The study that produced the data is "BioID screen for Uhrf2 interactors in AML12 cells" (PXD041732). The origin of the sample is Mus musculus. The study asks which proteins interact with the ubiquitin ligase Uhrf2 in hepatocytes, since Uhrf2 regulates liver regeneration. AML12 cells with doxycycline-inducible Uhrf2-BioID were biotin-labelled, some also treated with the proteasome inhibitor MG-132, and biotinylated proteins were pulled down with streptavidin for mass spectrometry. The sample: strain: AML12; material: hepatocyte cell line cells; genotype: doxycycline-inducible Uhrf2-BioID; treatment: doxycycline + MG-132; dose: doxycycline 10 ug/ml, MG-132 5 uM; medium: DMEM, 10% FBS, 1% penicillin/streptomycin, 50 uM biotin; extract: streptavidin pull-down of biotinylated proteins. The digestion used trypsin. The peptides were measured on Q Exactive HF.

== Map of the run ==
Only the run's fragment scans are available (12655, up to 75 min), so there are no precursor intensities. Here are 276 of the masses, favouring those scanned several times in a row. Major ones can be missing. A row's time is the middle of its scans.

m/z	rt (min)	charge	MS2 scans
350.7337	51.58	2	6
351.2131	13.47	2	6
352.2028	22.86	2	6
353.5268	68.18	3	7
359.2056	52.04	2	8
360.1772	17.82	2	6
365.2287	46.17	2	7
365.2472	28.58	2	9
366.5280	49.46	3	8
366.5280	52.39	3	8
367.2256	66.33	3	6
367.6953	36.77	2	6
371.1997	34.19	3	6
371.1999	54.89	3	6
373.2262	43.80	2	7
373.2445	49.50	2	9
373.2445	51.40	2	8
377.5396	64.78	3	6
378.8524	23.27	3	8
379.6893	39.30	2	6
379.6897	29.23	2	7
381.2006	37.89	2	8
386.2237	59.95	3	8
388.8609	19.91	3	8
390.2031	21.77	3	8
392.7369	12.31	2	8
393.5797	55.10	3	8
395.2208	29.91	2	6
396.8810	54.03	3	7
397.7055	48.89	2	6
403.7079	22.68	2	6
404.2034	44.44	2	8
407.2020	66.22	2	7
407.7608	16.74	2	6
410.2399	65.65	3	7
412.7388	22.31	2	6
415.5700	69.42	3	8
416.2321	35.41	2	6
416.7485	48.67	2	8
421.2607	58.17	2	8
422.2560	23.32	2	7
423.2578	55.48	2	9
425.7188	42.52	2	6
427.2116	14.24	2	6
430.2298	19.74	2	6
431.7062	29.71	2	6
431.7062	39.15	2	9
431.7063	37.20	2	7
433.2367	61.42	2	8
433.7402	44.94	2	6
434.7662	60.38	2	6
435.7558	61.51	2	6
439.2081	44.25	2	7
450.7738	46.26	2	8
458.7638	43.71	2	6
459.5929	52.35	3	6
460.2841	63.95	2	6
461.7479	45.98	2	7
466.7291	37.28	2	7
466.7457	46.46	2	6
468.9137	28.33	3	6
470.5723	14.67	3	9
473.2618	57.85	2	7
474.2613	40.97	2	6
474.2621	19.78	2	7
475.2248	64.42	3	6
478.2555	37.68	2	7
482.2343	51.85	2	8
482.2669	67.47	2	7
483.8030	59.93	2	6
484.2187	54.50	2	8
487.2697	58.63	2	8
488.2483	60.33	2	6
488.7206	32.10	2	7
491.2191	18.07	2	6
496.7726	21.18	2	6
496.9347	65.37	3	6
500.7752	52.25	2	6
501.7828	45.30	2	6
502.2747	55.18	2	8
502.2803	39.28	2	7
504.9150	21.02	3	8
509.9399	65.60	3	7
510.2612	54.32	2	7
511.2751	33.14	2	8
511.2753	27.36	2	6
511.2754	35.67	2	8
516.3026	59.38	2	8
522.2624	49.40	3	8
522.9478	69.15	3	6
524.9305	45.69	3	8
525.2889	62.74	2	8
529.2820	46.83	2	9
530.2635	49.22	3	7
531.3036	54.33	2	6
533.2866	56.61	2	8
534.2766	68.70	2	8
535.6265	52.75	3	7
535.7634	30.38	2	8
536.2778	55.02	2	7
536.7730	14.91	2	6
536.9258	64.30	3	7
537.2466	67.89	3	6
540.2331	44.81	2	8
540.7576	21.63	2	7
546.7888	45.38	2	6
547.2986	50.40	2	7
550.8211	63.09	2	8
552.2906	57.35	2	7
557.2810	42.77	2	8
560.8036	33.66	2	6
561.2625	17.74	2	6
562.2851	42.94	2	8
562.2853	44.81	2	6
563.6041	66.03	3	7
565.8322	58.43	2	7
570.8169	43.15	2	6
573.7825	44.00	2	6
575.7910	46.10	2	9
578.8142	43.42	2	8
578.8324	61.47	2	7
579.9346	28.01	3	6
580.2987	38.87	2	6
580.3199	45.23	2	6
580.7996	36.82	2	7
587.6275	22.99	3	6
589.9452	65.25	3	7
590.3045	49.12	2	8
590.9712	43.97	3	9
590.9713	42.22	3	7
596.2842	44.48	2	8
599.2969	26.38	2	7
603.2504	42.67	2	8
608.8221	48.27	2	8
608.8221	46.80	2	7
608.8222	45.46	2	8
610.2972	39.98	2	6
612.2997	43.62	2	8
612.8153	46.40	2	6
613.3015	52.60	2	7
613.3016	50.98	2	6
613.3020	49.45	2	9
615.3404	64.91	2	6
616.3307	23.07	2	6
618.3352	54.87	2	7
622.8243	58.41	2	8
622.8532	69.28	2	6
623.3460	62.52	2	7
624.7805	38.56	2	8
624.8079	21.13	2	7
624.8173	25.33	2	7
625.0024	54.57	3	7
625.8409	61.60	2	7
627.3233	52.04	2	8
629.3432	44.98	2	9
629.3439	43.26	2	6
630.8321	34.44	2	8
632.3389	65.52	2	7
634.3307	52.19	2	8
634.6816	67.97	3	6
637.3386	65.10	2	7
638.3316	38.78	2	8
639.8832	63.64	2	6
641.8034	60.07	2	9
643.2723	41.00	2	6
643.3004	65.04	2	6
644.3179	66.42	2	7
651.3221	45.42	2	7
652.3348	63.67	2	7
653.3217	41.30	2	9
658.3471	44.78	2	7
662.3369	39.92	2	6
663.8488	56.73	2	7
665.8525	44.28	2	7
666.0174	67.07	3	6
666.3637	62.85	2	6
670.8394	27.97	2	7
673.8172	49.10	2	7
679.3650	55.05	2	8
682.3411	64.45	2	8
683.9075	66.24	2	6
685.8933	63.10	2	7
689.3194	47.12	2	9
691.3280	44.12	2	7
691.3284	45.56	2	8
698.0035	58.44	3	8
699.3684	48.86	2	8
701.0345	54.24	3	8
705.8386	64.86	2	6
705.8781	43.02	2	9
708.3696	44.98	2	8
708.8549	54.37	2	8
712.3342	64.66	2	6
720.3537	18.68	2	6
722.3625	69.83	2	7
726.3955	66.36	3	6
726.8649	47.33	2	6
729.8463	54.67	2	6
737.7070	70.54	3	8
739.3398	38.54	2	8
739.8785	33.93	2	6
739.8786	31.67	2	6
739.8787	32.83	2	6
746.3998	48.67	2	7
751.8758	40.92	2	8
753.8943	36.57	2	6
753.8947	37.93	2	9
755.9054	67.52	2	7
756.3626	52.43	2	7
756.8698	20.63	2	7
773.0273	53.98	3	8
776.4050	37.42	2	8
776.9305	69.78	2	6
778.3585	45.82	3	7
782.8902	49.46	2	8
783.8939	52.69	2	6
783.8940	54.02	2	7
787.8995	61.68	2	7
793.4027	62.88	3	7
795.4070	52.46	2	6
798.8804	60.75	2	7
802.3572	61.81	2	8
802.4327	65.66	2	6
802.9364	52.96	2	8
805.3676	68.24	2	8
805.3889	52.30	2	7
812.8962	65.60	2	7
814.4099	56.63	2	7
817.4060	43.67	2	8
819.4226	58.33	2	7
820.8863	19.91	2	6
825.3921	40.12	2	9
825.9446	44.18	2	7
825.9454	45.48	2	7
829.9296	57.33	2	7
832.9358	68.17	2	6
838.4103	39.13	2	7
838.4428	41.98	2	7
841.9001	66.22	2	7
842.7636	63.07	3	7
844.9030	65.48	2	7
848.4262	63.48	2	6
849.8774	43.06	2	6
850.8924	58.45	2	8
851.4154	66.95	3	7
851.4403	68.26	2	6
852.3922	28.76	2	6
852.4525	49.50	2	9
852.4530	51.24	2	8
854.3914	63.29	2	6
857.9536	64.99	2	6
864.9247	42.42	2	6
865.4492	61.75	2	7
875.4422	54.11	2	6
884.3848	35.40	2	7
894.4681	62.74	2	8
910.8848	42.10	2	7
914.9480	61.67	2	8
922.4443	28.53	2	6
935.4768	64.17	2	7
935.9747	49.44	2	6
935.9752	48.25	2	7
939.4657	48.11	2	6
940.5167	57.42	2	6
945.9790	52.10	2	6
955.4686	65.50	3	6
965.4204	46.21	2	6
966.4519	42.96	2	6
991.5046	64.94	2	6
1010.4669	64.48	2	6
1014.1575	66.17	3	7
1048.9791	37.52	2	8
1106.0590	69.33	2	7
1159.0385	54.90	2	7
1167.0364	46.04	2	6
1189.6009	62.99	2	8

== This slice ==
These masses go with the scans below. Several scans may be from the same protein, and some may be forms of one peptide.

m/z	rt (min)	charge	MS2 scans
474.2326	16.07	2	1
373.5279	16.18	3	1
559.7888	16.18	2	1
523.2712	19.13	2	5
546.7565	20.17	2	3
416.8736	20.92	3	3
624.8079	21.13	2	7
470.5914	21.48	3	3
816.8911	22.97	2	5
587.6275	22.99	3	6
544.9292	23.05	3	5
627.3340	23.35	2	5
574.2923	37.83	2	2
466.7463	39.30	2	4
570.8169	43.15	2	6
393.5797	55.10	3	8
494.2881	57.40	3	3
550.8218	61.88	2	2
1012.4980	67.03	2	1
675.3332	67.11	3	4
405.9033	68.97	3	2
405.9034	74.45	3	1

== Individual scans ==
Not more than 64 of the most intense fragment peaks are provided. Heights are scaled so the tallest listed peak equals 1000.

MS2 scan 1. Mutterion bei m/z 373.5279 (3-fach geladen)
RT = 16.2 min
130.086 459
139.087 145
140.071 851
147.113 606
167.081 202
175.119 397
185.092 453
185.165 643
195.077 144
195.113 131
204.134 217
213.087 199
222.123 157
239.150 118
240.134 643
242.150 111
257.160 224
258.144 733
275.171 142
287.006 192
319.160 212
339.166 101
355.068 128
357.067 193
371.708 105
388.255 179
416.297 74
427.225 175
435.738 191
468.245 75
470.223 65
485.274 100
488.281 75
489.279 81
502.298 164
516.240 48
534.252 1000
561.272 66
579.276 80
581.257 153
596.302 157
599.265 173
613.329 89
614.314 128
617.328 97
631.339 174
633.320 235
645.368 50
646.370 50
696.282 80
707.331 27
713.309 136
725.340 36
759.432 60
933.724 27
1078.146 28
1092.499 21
Fragment ions: 147.113: y1 +K | 275.171: y2 +Q | 388.255: y3 +L | 502.298: y4 +N | 631.339: y5 +E | 759.432: y6 +K | 130.086: y1-NH3 | 257.160: y2-H2O | 258.144: y2-NH3 | 485.274: y4-NH3 | 613.329: y5-H2O | 614.314: y5-NH3 | 371.708: y6-NH3^2+ | 435.738: y7-H2O^2+ | 213.087: b2-H2O | 470.223: b4-H2O | 599.265: b5-H2O | 713.309: b6-H2O
Proposed peptide: ETEKENLQK 0.99
From: Targeting protein for Xklp2 (Tpx2, A2APB8)

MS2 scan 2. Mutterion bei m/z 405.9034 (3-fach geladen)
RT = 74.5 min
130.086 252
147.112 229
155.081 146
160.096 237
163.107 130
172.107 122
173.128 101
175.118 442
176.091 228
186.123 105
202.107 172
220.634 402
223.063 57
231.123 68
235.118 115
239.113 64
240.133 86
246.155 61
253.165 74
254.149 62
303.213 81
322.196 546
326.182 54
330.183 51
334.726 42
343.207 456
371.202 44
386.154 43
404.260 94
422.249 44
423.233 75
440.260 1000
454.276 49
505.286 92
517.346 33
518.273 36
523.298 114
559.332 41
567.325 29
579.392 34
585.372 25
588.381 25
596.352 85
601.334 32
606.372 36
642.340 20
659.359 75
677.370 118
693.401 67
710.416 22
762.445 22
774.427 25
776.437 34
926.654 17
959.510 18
Fragment ions: 175.118: y1 +R | 246.155: y2 +A | 343.207: y3 +P | 172.107: y3^2+ | 440.260: y4 +P | 220.634: y4^2+ | 596.352: y6 +GV | 693.401: y7 +P | 186.123: b2 +GK | 523.298: b5 +HTV | 677.370: b7 +PG | 776.437: b8 +V | 326.182: y3-NH3 | 422.249: y4-H2O | 423.233: y4-NH3 | 505.286: b5-H2O | 659.359: b7-H2O | 330.183: b7-H2O^2+ | 155.081: internal PG | 239.113: internal HT | 254.149: internal VPG
Proposed peptide: GKHTVPGVPPAR 0.99
From: Targeting protein for Xklp2 (Tpx2, A2APB8)

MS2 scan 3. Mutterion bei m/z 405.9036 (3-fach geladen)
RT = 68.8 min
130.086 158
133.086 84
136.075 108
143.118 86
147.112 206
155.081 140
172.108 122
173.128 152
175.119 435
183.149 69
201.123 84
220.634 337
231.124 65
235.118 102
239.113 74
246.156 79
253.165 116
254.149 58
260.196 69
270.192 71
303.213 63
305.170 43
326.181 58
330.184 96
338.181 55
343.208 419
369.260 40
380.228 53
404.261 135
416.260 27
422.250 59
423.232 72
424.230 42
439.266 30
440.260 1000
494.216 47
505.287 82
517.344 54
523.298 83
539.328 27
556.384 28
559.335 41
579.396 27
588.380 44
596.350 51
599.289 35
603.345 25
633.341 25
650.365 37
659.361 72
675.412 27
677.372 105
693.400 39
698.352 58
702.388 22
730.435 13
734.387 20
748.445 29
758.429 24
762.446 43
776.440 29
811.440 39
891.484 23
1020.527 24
The same precursor as scan 2, but 6 min earlier. The peaks in common include scan 2's y1, y2, y3, y3^2+, y4, y4^2+, y6 and y7.
Fragment ions: 175.119: y1 +R | 246.156: y2 +A | 343.208: y3 +P | 172.108: y3^2+ | 440.260: y4 +P | 220.634: y4^2+ | 539.328: y5 +V | 596.350: y6 +G | 693.400: y7 +P | 424.230: b4 | 523.298: b5 +V | 677.372: b7 +PG | 776.440: b8 +V | 326.181: y3-NH3 | 422.250: y4-H2O | 423.232: y4-NH3 | 305.170: b3-H2O | 505.287: b5-H2O | 659.361: b7-H2O | 330.184: b7-H2O^2+ | 758.429: b8-H2O | 748.445: a8 | 155.081: internal PG | 173.128: internal TV-CO | 201.123: internal TV | 239.113: internal HT | 254.149: internal VPG | 338.181: internal HTV
Proposed peptide: GKHTVPGVPPAR 0.99
From: Targeting protein for Xklp2 (Tpx2, A2APB8)

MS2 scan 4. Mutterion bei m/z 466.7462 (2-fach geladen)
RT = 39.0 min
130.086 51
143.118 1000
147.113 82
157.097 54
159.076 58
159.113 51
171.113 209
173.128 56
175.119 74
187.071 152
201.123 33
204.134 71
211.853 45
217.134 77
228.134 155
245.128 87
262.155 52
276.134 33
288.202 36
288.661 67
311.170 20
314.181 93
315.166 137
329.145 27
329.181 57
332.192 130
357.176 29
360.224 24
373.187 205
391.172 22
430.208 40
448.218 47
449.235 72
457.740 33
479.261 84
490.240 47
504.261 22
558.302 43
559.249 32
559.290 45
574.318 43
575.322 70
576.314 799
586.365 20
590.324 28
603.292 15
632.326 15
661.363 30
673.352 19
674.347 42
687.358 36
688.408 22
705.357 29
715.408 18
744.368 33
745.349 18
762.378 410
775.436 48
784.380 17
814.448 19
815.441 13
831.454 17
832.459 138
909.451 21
Fragment ions: 147.113: y1 +K | 204.134: y2 +G | 332.192: y3 +Q | 479.261: y4 +F | 576.314: y5 +P | 288.661: y5^2+ | 705.357: y6 +E | 762.378: y7 +G | 171.113: b2 +GI | 228.134: b3 +G | 357.176: b4 +E | 130.086: y1-NH3 | 314.181: y3-H2O | 315.166: y3-NH3 | 559.290: y5-NH3 | 744.368: y7-H2O | 745.349: y7-NH3 | 143.118: a2 | 329.181: a4 | 457.740: p-H2O^2+ | 159.076: internal GE-CO | 187.071: internal GE | 217.134: internal PF-CO | 245.128: internal PF | 276.134: internal FQ | 373.187: internal PFQ | 430.208: internal PFQG
Proposed peptide: GIGEPFQGK 0.99
From: Targeting protein for Xklp2 (Tpx2, A2APB8)

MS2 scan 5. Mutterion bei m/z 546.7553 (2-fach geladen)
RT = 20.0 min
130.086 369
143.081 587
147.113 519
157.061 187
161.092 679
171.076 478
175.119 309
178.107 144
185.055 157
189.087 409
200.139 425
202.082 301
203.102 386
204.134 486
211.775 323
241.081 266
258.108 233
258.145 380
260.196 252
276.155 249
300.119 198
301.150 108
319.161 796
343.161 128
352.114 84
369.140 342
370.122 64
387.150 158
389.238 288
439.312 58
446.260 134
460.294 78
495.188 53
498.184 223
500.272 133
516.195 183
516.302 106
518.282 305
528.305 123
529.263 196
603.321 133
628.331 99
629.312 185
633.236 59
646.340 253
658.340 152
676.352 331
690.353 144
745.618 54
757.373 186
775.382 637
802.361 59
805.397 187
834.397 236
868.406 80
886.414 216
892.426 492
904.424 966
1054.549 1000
Fragment ions: 147.113: y1 +K | 276.155: y2 +E | 389.238: y3 +I | 518.282: y4 +E | 646.340: y5 +Q | 775.382: y6 +E | 904.424: y7 +E | 189.087: b2 +ST | 130.086: y1-NH3 | 258.145: y2-H2O | 500.272: y4-H2O | 628.331: y5-H2O | 629.312: y5-NH3 | 757.373: y6-H2O | 886.414: y7-H2O | 171.076: b2-H2O | 300.119: b3-H2O | 161.092: a2 | 258.108: internal EQ | 369.140: internal EEQ-H2O | 387.150: internal EEQ | 516.195: internal EEQE
Proposed peptide: STEEQEIEK 0.99
From: Targeting protein for Xklp2 (Tpx2, A2APB8)
Probable second peptide in the scan: SNSEETGELK, charge 2, m/z 547.25; its peaks: 202.082: b2 | 260.196: y2 | 446.260: y4 | 676.352: y6 | 805.397: y7 | 892.426: y8

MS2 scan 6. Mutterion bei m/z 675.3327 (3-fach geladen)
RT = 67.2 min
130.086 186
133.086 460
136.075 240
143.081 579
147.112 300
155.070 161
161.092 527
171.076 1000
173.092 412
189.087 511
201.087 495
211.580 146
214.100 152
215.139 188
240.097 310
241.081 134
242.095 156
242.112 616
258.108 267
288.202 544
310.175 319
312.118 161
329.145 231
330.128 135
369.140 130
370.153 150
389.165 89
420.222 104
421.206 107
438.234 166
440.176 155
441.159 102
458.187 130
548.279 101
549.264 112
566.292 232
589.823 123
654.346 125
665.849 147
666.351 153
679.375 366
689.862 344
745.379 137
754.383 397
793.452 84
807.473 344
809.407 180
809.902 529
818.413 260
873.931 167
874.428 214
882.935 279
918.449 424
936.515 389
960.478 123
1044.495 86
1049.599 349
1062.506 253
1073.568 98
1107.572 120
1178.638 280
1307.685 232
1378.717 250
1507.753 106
Fragment ions: 147.112: y1 +K | 310.175: y2 +Y | 438.234: y3 +Q | 566.292: y4 +Q | 679.375: y5 +L | 807.473: y6 +K | 936.515: y7 +E | 1049.599: y8 +L | 1178.638: y9 +E | 589.823: y9^2+ | 1307.685: y10 +E | 654.346: y10^2+ | 1378.717: y11 +A | 689.862: y11^2+ | 1507.753: y12 +E | 754.383: y12^2+ | 818.413: y13^2+ +Q | 882.935: y14^2+ +E | 918.449: y15^2+ +A | 189.087: b2 +ST | 389.165: b4 +AE | 130.086: y1-NH3 | 420.222: y3-H2O | 421.206: y3-NH3 | 548.279: y4-H2O | 549.264: y4-NH3 | 745.379: y12-H2O^2+ | 809.407: y13-H2O^2+ | 809.902: y13-NH3^2+ | 873.931: y14-H2O^2+ | 874.428: y14-NH3^2+ | 171.076: b2-H2O | 242.112: b3-H2O | 161.092: a2 | 173.092: internal TA | 201.087: internal AE | 240.097: internal EQ-H2O | 258.108: internal EQ | 312.118: internal EAE-H2O | 329.145: internal AEQ | 330.128: internal EAE | 458.187: internal AEQE | 136.075: Imm-Y
Proposed peptide: STAEQEAEELEKLQQYK 0.99
From: Targeting protein for Xklp2 (Tpx2, A2APB8)

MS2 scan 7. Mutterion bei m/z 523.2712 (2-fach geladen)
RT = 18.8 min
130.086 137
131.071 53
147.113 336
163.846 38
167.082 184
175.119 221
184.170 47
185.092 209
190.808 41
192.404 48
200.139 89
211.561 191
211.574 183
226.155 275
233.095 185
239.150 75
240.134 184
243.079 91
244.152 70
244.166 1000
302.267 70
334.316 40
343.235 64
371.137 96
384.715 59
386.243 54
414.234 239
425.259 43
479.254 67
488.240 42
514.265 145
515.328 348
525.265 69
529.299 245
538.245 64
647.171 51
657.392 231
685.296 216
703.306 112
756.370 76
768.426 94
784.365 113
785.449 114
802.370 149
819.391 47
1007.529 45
Fragment ions: 147.113: y1 +K | 244.166: y2 +P | 343.235: y3 +V | 529.299: y5 +GE | 657.392: y6 +K | 785.449: y7 +Q | 703.306: b6 | 802.370: b7 +V | 130.086: y1-NH3 | 226.155: y2-H2O | 768.426: y7-NH3 | 384.715: y7-NH3^2+ | 243.079: b2-H2O | 371.137: b3-H2O | 685.296: b6-H2O | 784.365: b7-H2O | 233.095: a2 | 514.265: p-H2O^2+ | 414.234: internal KGEV
Proposed peptide: EMQKGEVPK 0.99
From: Targeting protein for Xklp2 (Tpx2, A2APB8)

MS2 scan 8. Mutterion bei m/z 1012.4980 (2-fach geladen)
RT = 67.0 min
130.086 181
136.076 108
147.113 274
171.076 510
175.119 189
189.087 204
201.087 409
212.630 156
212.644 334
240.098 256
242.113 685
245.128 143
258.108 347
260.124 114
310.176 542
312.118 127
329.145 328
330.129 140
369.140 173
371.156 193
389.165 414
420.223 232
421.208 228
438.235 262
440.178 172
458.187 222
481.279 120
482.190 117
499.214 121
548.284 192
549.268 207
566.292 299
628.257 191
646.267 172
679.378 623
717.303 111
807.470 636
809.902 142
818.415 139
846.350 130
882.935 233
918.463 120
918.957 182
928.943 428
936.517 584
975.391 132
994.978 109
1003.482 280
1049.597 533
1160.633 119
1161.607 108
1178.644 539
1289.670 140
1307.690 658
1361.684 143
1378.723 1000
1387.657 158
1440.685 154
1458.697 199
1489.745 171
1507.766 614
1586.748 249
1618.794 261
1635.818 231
Same neutral mass as scan 6, at another charge and at about the same time. Recurring here: scan 6's y8, y9, y10, y11, y12, y13^2+, y14^2+ and y15^2+.
Fragment ions: 147.113: y1 +K | 310.176: y2 +Y | 438.235: y3 +Q | 566.292: y4 +Q | 679.378: y5 +L | 807.470: y6 +K | 936.517: y7 +E | 1049.597: y8 +L | 1178.644: y9 +E | 1307.690: y10 +E | 1378.723: y11 +A | 1507.766: y12 +E | 1635.818: y13 +Q | 818.415: y13^2+ | 882.935: y14^2+ +E | 918.463: y15^2+ +A | 189.087: b2 +ST | 260.124: b3 +A | 389.165: b4 +E | 646.267: b6 +QE | 717.303: b7 +A | 846.350: b8 +E | 975.391: b9 +E | 1458.697: b13 | 1586.748: b14 +Q | 130.086: y1-NH3 | 420.223: y3-H2O | 421.208: y3-NH3 | 548.284: y4-H2O | 549.268: y4-NH3 | 1160.633: y9-H2O | 1161.607: y9-NH3 | 1289.670: y10-H2O | 1361.684: y11-NH3 | 1489.745: y12-H2O | 1618.794: y13-NH3 | 809.902: y13-NH3^2+ | 171.076: b2-H2O | 242.113: b3-H2O | 371.156: b4-H2O | 499.214: b5-H2O | 628.257: b6-H2O | 1440.685: b13-H2O | 1003.482: p-H2O^2+ | 201.087: internal AE | 240.098: internal EQ-H2O | 258.108: internal EQ | 312.118: internal EAE-H2O | 329.145: internal AEQ | 330.129: internal EAE | 458.187: internal AEQE | 136.076: Imm-Y | 918.957: y15^2+ M+1
Proposed peptide: STAEQEAEELEKLQQYK 0.99
From: Targeting protein for Xklp2 (Tpx2, A2APB8)

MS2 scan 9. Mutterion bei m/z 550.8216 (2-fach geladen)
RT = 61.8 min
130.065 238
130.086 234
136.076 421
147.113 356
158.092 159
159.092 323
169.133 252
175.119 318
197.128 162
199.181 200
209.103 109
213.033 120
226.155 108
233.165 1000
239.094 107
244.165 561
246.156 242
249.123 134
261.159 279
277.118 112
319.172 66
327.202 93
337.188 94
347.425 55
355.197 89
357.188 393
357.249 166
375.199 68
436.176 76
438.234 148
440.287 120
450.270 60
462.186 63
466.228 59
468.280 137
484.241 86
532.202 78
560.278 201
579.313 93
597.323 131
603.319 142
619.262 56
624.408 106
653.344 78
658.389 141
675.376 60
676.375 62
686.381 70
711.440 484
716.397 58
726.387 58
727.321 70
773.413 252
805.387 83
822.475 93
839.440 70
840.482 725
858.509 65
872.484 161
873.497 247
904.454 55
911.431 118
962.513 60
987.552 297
Fragment ions: 147.113: y1 +K | 244.165: y2 +P | 357.249: y3 +L | 624.408: y6 +GPI | 711.440: y7 +S | 840.482: y8 +E | 987.552: y9 +F | 261.159: b2 +IF | 130.086: y1-NH3 | 226.155: y2-H2O | 822.475: y8-H2O | 726.387: b7-H2O | 233.165: a2 | 355.197: internal SGPI
Proposed peptide: IFESGPILPK 0.99
From: Targeting protein for Xklp2 (Tpx2, A2APB8)

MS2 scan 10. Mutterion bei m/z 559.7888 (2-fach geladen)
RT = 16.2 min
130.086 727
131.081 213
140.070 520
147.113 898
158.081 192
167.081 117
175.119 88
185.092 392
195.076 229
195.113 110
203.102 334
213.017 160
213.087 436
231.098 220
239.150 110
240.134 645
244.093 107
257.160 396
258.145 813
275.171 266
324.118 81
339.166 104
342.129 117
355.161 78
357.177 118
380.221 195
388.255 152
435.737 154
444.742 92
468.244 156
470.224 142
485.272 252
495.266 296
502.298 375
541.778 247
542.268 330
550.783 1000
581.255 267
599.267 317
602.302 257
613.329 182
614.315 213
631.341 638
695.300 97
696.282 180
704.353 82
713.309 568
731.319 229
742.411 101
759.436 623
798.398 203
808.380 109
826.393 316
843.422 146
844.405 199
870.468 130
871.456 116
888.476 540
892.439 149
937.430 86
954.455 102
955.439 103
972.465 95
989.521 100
Same neutral mass as scan 1, at another charge and at about the same time. Recurring here: scan 1's y1, y2, y3, y4, y5 and y6.
Fragment ions: 147.113: y1 +K | 275.171: y2 +Q | 388.255: y3 +L | 502.298: y4 +N | 631.341: y5 +E | 759.436: y6 +K | 380.221: y6^2+ | 888.476: y7 +E | 444.742: y7^2+ | 989.521: y8 +T | 495.266: y8^2+ | 231.098: b2 +ET | 731.319: b6 | 844.405: b7 +L | 972.465: b8 +Q | 130.086: y1-NH3 | 257.160: y2-H2O | 258.145: y2-NH3 | 485.272: y4-NH3 | 613.329: y5-H2O | 614.315: y5-NH3 | 742.411: y6-NH3 | 870.468: y7-H2O | 871.456: y7-NH3 | 435.737: y7-H2O^2+ | 213.087: b2-H2O | 342.129: b3-H2O | 470.224: b4-H2O | 599.267: b5-H2O | 713.309: b6-H2O | 826.393: b7-H2O | 954.455: b8-H2O | 955.439: b8-NH3 | 203.102: a2 | 550.783: p-H2O^2+ | 244.093: internal EN | 339.166: internal ENL-H2O | 357.177: internal ENL
Proposed peptide: ETEKENLQK 0.99
From: Targeting protein for Xklp2 (Tpx2, A2APB8)

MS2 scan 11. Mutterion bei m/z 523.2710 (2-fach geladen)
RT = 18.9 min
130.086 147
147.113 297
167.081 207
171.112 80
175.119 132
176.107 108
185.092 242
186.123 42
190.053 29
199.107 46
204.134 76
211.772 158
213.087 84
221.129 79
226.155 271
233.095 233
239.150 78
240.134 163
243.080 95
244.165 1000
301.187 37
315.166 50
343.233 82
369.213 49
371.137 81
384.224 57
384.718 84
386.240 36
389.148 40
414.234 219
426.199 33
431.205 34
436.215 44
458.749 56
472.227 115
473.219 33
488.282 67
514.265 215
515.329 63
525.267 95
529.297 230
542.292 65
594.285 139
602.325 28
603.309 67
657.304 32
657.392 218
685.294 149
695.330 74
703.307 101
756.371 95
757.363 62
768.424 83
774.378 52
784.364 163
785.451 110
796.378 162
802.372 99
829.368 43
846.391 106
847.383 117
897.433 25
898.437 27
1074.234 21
The same precursor as scan 7 and at about the same time. Shared peaks include scan 7's b6, b7, y1, y2, y3, y5, y6 and y7.
Fragment ions: 147.113: y1 +K | 244.165: y2 +P | 343.233: y3 +V | 529.297: y5 +GE | 657.392: y6 +K | 785.451: y7 +Q | 458.749: y8^2+ +M | 389.148: b3 +EMQ | 703.307: b6 +KGE | 802.372: b7 +V | 130.086: y1-NH3 | 226.155: y2-H2O | 768.424: y7-NH3 | 384.224: y7-H2O^2+ | 384.718: y7-NH3^2+ | 243.080: b2-H2O | 371.137: b3-H2O | 685.294: b6-H2O | 784.364: b7-H2O | 233.095: a2 | 774.378: a7 | 514.265: p-H2O^2+ | 186.123: internal KG | 315.166: internal KGE | 414.234: internal KGEV
Proposed peptide: EMQKGEVPK 0.99
From: Targeting protein for Xklp2 (Tpx2, A2APB8)

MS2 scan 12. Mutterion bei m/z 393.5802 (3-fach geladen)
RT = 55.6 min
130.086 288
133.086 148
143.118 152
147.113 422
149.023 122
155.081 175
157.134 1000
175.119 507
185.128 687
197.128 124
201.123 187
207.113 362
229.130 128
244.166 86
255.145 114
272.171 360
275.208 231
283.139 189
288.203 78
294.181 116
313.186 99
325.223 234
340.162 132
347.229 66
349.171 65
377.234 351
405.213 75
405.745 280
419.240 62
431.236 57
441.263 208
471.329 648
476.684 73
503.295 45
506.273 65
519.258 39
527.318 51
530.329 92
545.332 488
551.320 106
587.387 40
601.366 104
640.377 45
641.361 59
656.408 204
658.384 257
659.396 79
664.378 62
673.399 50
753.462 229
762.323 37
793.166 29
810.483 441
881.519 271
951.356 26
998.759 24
Fragment ions: 147.113: y1 +K | 275.208: y2 +K | 471.329: y4 +PV | 656.408: y6 +GQ | 753.462: y7 +P | 377.234: y7^2+ | 810.483: y8 +G | 405.745: y8^2+ | 881.519: y9 +A | 441.263: y9^2+ | 185.128: b2 +LA | 130.086: y1-NH3 | 157.134: a2 | 155.081: internal GP | 197.128: internal PV | 283.139: internal PGQ | 313.186: internal ALAG | 325.223: internal PVK | 340.162: internal GPGQ
Proposed peptide: LALAGPGQPVKK 0.99
From: Targeting protein for Xklp2 (Tpx2, A2APB8)

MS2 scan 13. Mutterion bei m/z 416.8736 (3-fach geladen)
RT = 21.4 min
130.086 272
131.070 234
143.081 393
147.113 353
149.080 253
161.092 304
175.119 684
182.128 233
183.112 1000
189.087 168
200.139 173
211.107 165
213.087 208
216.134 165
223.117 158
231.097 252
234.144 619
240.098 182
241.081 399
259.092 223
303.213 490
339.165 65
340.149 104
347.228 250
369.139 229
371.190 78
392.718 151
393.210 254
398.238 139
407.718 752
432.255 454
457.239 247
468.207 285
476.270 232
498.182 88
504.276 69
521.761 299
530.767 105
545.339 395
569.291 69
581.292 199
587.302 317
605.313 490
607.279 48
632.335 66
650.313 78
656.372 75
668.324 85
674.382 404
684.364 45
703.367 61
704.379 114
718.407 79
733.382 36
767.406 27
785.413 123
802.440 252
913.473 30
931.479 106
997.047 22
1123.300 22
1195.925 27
Against scan 5, the neutral mass is about 156.10 Da heavier. Recurring here: that scan's b2. Shifted by that mass: scan 5's y1 to 303.213 (y2 here), y2 to 432.255 (y3 here), y3 to 545.339 (y4 here), y4 to 674.382 (y5 here), y5 to 802.440 (y6 here).
Fragment ions: 175.119: y1 +R | 303.213: y2 +K | 432.255: y3 +E | 545.339: y4 +I | 674.382: y5 +E | 802.440: y6 +Q | 931.479: y7 +E | 530.767: y8^2+ +E | 581.292: y9^2+ +T | 189.087: b2 +ST | 656.372: y5-H2O | 785.413: y6-NH3 | 392.718: y6-H2O^2+ | 393.210: y6-NH3^2+ | 913.473: y7-H2O | 457.239: y7-H2O^2+ | 521.761: y8-H2O^2+ | 161.092: a2 | 371.190: internal QEI
Proposed peptide: STEEQEIEKR 0.99
From: Targeting protein for Xklp2 (Tpx2, A2APB8)

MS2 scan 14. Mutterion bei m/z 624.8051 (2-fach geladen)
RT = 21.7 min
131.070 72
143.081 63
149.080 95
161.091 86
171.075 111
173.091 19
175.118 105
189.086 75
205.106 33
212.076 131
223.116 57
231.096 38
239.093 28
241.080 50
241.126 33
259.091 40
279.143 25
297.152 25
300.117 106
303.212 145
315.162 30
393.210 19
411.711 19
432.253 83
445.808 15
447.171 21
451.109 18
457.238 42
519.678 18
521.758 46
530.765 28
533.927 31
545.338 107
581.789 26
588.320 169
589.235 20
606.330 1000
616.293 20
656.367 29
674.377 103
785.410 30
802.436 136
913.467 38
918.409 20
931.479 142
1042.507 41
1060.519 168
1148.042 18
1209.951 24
Same neutral mass as scan 13, at another charge and at about the same time. Recurring here: scan 13's y1, y2, y3, y4, y5, y6, y7 and y8^2+.
Fragment ions: 175.118: y1 +R | 303.212: y2 +K | 432.253: y3 +E | 545.338: y4 +I | 674.377: y5 +E | 802.436: y6 +Q | 931.479: y7 +E | 1060.519: y8 +E | 530.765: y8^2+ | 189.086: b2 +ST | 447.171: b4 +EE | 656.367: y5-H2O | 785.410: y6-NH3 | 393.210: y6-NH3^2+ | 913.467: y7-H2O | 457.238: y7-H2O^2+ | 1042.507: y8-H2O | 521.758: y8-H2O^2+ | 171.075: b2-H2O | 300.117: b3-H2O | 161.091: a2 | 616.293: p-NH3^2+ | 231.096: internal TE | 241.080: internal EE-H2O | 259.091: internal EE
Proposed peptide: STEEQEIEKR 0.99
From: Targeting protein for Xklp2 (Tpx2, A2APB8)

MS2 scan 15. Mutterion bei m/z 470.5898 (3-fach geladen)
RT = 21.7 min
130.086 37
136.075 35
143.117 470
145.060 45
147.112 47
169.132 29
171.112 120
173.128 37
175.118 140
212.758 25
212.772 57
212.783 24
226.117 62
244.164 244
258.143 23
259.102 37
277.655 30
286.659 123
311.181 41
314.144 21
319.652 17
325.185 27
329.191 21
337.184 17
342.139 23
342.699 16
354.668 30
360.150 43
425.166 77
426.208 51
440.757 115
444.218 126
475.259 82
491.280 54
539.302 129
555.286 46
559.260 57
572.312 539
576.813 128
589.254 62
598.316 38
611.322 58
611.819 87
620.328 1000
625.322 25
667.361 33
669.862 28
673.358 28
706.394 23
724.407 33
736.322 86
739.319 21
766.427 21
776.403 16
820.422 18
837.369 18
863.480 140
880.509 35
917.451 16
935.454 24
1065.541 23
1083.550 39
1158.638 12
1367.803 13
Fragment ions: 175.118: y1 +R | 342.699: y5^2+ | 880.509: y7 +PV | 440.757: y7^2+ | 491.280: y8^2+ +T | 576.813: y10^2+ +GN | 620.328: y11^2+ +S | 669.862: y12^2+ +V | 171.112: b2 +AV | 258.143: b3 +S | 539.302: y4-NH3 | 667.361: y5-NH3 | 766.427: y6-NH3 | 863.480: y7-NH3 | 611.322: y11-H2O^2+ | 611.819: y11-NH3^2+ | 143.117: a2 | 145.060: internal SG | 226.117: internal QP | 259.102: internal SGN | 325.185: internal PVQ | 360.150: internal SGNT | 706.394: internal PVQPQR
Proposed peptide: AVSGNTPVQPQRR 0.99
From: Targeting protein for Xklp2 (Tpx2, A2APB8)

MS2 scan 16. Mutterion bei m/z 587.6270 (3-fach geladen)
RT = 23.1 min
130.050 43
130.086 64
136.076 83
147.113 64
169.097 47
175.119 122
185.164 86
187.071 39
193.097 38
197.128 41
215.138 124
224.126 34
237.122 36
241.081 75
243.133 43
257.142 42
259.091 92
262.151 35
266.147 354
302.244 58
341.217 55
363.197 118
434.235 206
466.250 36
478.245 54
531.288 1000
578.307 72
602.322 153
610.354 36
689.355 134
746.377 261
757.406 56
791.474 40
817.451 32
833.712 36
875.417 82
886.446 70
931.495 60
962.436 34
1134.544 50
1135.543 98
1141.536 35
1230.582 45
Fragment ions: 175.119: y1 +R | 262.151: y2 +S | 363.197: y3 +T | 434.235: y4 +A | 531.288: y5 +P | 266.147: y5^2+ | 602.322: y6 +A | 689.355: y7 +S | 746.377: y8 +G | 875.417: y9 +E | 757.406: b6 | 886.446: b7 +E | 1230.582: b11 | 257.142: y5-H2O^2+ | 610.354: b5-H2O | 1141.536: b10-H2O | 169.097: internal AP | 187.071: internal EG | 215.138: internal LE-CO | 241.081: internal EE-H2O | 243.133: internal LE | 259.091: internal EE
Proposed peptide: KKLEEEEEGSAPATSR 0.99
From: Targeting protein for Xklp2 (Tpx2, A2APB8)

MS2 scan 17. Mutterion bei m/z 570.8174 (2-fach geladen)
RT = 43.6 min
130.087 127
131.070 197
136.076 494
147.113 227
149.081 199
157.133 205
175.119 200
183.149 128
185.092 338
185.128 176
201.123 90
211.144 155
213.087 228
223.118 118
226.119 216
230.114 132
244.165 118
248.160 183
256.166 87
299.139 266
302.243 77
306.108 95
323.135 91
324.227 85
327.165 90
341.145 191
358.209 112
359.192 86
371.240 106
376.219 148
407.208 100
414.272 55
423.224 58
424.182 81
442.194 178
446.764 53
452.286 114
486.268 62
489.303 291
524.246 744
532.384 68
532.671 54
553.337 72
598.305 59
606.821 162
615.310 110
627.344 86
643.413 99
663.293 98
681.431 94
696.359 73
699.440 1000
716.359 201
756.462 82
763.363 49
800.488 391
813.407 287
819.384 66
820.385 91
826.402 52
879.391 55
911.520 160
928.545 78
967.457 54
Fragment ions: 147.113: y1 +K | 248.160: y2 +T | 376.219: y3 +Q | 489.303: y4 +L | 699.440: y6 +PI | 800.488: y7 +T | 928.545: y8 +Q | 213.087: b2 +DP | 341.145: b3 +Q | 442.194: b4 +T | 130.087: y1-NH3 | 358.209: y3-H2O | 359.192: y3-NH3 | 681.431: y6-H2O | 911.520: y8-NH3 | 323.135: b3-H2O | 424.182: b4-H2O | 185.092: a2 | 324.227: internal PIL | 327.165: internal PQT | 452.286: internal PILQ | 553.337: internal PILQT
Proposed peptide: DPQTPILQTK 0.99
From: Targeting protein for Xklp2 (Tpx2, A2APB8)

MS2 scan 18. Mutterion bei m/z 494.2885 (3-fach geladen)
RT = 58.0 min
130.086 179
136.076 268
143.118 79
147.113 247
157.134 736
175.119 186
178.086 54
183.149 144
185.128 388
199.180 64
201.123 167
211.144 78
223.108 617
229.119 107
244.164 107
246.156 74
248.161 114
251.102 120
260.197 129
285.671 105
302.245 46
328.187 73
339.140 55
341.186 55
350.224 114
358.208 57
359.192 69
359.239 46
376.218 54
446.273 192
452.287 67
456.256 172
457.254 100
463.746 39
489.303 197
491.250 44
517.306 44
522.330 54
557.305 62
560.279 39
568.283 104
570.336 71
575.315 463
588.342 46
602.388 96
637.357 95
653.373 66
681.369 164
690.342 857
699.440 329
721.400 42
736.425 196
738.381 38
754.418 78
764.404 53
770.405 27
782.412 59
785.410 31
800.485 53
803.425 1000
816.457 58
Compared with scan 17, the neutral mass is about 340.22 Da heavier. Recurring here: that scan's y1, y2, y3, y4, y6 and y7. Shifted by that mass: scan 17's b3 to 681.369 (b6 here), b4 to 782.412 (b7 here).
Fragment ions: 147.113: y1 +K | 248.161: y2 +T | 376.218: y3 +Q | 489.303: y4 +L | 602.388: y5 +I | 699.440: y6 +P | 350.224: y6^2+ | 800.485: y7 +T | 185.128: b2 +IA | 456.256: b4 +RD | 681.369: b6 +PQ | 341.186: b6^2+ | 782.412: b7 +T | 130.086: y1-NH3 | 358.208: y3-H2O | 359.192: y3-NH3 | 764.404: b7-H2O | 157.134: a2 | 653.373: a6 | 754.418: a7 | 452.287: internal PILQ
Proposed peptide: IARDPQTPILQTK 0.99
From: Targeting protein for Xklp2 (Tpx2, A2APB8)
Probable second peptide in the scan: ALLDESLAR, charge 2, m/z 494.28; its peaks: 175.119: y1 | 246.156: y2 | 359.239: y3 | 446.273: y4 | 575.315: y5 | 690.342: y6 | 803.425: y7

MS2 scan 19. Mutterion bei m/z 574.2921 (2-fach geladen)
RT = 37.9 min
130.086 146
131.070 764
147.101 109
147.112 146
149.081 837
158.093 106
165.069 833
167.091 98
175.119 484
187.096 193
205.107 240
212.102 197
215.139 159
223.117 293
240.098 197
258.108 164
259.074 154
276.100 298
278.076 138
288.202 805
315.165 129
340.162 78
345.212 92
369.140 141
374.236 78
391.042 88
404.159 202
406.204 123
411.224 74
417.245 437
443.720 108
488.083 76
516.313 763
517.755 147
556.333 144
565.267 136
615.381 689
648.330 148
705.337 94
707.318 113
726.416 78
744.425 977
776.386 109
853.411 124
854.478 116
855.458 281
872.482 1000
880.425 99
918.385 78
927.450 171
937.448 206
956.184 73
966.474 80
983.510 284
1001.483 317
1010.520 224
Fragment ions: 175.119: y1 +R | 288.202: y2 +L | 417.245: y3 +E | 516.313: y4 +V | 615.381: y5 +V | 744.425: y6 +E | 872.482: y7 +Q | 276.100: b2 +M(ox)Q | 404.159: b3 +Q | 158.093: y1-NH3 | 726.416: y6-H2O | 854.478: y7-H2O | 855.458: y7-NH3 | 983.510: y8-NH3 | 212.102: b2-CH4SO | 259.074: b2-NH3 | 340.162: b3-CH4SO | 240.098: internal QE-H2O | 258.108: internal QE
Proposed peptide: M(ox)QQEVVELR 0.99
From: Targeting protein for Xklp2 (Tpx2, A2APB8)

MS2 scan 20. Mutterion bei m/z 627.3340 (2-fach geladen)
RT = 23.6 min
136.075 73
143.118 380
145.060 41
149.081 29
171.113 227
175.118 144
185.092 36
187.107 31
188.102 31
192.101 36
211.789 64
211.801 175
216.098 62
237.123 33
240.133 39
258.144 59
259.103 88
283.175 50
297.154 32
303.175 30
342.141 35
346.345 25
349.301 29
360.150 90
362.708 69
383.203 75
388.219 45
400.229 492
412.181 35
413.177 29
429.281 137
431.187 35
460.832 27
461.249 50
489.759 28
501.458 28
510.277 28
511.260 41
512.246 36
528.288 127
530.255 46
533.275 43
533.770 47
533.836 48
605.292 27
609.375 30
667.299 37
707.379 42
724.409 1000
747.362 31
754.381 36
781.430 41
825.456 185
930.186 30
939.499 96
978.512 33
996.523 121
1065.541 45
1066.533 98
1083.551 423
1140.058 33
Against scan 15, this peptide measures about 156.09 Da lighter. Shared peaks include scan 15's b2, b3 and y1. Shifted by that mass, divided by the ion's charge: that scan's y7 to 724.409 (y6 here), y7^2+ to 362.708 (y6^2+ here).
Fragment ions: 175.118: y1 +R | 303.175: y2 +Q | 400.229: y3 +P | 528.288: y4 +Q | 724.409: y6 +PV | 362.708: y6^2+ | 825.456: y7 +T | 939.499: y8 +N | 996.523: y9 +G | 1083.551: y10 +S | 171.113: b2 +AV | 258.144: b3 +S | 530.255: b6 +GNT | 383.203: y3-NH3 | 510.277: y4-H2O | 511.260: y4-NH3 | 707.379: y6-NH3 | 461.249: y8-H2O^2+ | 978.512: y9-H2O | 489.759: y9-H2O^2+ | 1065.541: y10-H2O | 1066.533: y10-NH3 | 533.275: y10-H2O^2+ | 533.770: y10-NH3^2+ | 240.133: b3-H2O | 297.154: b4-H2O | 412.181: b5-NH3 | 512.246: b6-H2O | 143.118: a2 | 145.060: internal SG | 187.107: internal VS | 188.102: internal NT-CO | 216.098: internal NT | 259.103: internal SGN | 360.150: internal SGNT
Proposed peptide: AVSGNTPVQPQR 0.99
From: Targeting protein for Xklp2 (Tpx2, A2APB8)

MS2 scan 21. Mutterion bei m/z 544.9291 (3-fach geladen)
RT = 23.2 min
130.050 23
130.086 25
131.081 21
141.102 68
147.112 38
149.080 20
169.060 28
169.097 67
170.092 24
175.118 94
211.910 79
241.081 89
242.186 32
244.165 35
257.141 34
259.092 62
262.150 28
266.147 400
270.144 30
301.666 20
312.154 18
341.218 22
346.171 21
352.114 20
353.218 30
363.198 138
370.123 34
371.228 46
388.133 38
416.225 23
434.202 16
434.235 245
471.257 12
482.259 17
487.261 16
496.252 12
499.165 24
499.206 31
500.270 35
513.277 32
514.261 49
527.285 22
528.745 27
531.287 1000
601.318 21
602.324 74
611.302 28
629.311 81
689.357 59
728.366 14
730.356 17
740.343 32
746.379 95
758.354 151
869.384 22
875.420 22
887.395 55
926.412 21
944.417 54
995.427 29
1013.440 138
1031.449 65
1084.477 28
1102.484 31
Against scan 16, the neutral mass is about 128.09 Da lighter. Shared peaks include scan 16's y3, y4, y5, y5^2+, y6, y7, y8 and y9. Moved by the same mass: scan 16's b6 to 629.311 (b5 here), b7 to 758.354 (b6 here), b11 to 1102.484 (b10 here).
Fragment ions: 175.118: y1 +R | 262.150: y2 +S | 363.198: y3 +T | 434.235: y4 +A | 531.287: y5 +P | 266.147: y5^2+ | 602.324: y6 +A | 301.666: y6^2+ | 689.357: y7 +S | 746.379: y8 +G | 875.420: y9 +E | 242.186: b2 +KL | 371.228: b3 +E | 500.270: b4 +E | 629.311: b5 +E | 758.354: b6 +E | 887.395: b7 +E | 944.417: b8 +G | 1031.449: b9 +S | 1102.484: b10 +A | 346.171: y3-NH3 | 416.225: y4-H2O | 513.277: y5-H2O | 514.261: y5-NH3 | 257.141: y5-H2O^2+ | 728.366: y8-H2O | 353.218: b3-H2O | 482.259: b4-H2O | 611.302: b5-H2O | 740.343: b6-H2O | 869.384: b7-H2O | 926.412: b8-H2O | 1013.440: b9-H2O | 1084.477: b10-H2O | 601.318: a5 | 730.356: a6 | 141.102: internal AP-CO | 169.097: internal AP | 241.081: internal EE-H2O | 259.092: internal EE | 270.144: internal PAT | 370.123: internal EEE-H2O | 388.133: internal EEE
Proposed peptide: KLEEEEEGSAPATSR 0.99
From: Targeting protein for Xklp2 (Tpx2, A2APB8)

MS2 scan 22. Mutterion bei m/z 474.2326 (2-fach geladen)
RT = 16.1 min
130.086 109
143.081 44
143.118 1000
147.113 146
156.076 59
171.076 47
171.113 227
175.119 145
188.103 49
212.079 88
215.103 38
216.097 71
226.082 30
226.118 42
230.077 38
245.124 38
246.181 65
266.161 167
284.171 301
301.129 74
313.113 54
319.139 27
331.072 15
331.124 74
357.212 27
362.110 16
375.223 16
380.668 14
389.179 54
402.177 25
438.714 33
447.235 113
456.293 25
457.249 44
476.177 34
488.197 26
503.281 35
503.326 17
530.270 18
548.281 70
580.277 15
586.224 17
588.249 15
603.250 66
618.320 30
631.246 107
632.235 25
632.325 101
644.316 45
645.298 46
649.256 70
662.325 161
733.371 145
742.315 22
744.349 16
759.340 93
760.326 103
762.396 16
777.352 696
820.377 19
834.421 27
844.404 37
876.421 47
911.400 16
Fragment ions: 147.113: y1 +K | 284.171: y2 +H | 447.235: y3 +Y | 548.281: y4 +T | 662.325: y5 +N | 777.352: y6 +D | 389.179: y6^2+ | 876.421: y7 +V | 438.714: y7^2+ | 171.113: b2 +AV | 130.086: y1-NH3 | 266.161: y2-H2O | 530.270: y4-H2O | 644.316: y5-H2O | 645.298: y5-NH3 | 759.340: y6-H2O | 760.326: y6-NH3 | 380.668: y6-NH3^2+ | 143.118: a2 | 188.103: internal NT-CO | 215.103: internal VD | 216.097: internal NT | 230.077: internal DN | 301.129: internal YH | 313.113: internal DNT-H2O | 331.124: internal DNT | 402.177: internal TYH
Proposed peptide: AVDNTYHK 0.99
From: Targeting protein for Xklp2 (Tpx2, A2APB8)

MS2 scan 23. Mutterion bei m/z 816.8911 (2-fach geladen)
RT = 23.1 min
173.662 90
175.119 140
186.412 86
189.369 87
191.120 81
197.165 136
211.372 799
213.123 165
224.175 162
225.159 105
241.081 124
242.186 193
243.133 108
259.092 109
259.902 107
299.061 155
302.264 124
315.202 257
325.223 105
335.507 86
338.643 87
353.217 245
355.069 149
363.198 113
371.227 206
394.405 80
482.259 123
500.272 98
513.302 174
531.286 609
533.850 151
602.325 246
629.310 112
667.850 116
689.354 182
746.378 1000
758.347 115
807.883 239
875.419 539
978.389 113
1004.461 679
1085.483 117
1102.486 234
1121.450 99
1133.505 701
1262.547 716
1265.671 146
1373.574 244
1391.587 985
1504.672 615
Same neutral mass as scan 21, at another charge and at about the same time. Recurring here: scan 21's b10, y1, y3, y5, y6, y7, y8 and y9.
Fragment ions: 175.119: y1 +R | 363.198: y3 +TS | 531.286: y5 +PA | 602.325: y6 +A | 689.354: y7 +S | 746.378: y8 +G | 875.419: y9 +E | 1004.461: y10 +E | 1133.505: y11 +E | 1262.547: y12 +E | 1391.587: y13 +E | 1504.672: y14 +L | 242.186: b2 +KL | 371.227: b3 +E | 500.272: b4 +E | 629.310: b5 +E | 1102.486: b10 | 1373.574: y13-H2O | 224.175: b2-H2O | 225.159: b2-NH3 | 353.217: b3-H2O | 482.259: b4-H2O | 807.883: p-H2O^2+ | 241.081: internal EE-H2O | 243.133: internal LE | 259.092: internal EE
Proposed peptide: KLEEEEEGSAPATSR 0.99
From: Targeting protein for Xklp2 (Tpx2, A2APB8)

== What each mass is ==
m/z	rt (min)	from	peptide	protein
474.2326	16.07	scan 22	AVDNTYHK	Tpx2
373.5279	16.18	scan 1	ETEKENLQK	Tpx2
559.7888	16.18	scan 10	ETEKENLQK	Tpx2
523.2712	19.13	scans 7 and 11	EMQKGEVPK	Tpx2
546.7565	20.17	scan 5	STEEQEIEK	Tpx2
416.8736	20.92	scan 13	STEEQEIEKR	Tpx2
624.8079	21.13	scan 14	STEEQEIEKR	Tpx2
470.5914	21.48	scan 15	AVSGNTPVQPQRR	Tpx2
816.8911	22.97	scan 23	KLEEEEEGSAPATSR	Tpx2
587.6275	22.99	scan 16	KKLEEEEEGSAPATSR	Tpx2
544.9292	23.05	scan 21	KLEEEEEGSAPATSR	Tpx2
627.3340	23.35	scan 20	AVSGNTPVQPQR	Tpx2
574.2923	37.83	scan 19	M(ox)QQEVVELR	Tpx2
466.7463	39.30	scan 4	GIGEPFQGK	Tpx2
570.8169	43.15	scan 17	DPQTPILQTK	Tpx2
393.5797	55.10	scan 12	LALAGPGQPVKK	Tpx2
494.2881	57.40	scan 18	IARDPQTPILQTK	Tpx2
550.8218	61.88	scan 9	IFESGPILPK	Tpx2
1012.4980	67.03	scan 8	STAEQEAEELEKLQQYK	Tpx2
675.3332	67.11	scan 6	STAEQEAEELEKLQQYK	Tpx2
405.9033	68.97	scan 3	GKHTVPGVPPAR	Tpx2
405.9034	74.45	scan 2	GKHTVPGVPPAR	Tpx2

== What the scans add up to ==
- Scans 1, 2, 3, 4, 5, 6, 7, 8, 9, 10, 11, 12, 13, 14, 15, 16, 17, 18, 19, 20, 21, 22 and 23: 17 peptides of Targeting protein for Xklp2 (Tpx2, A2APB8). These scans cover residues 50-58, 76-92, 108-120, 167-182, 194-205, 211-220, 223-231, 240-251, 363-375, 385-401, 411-420 and 556-564 of its 745 residues.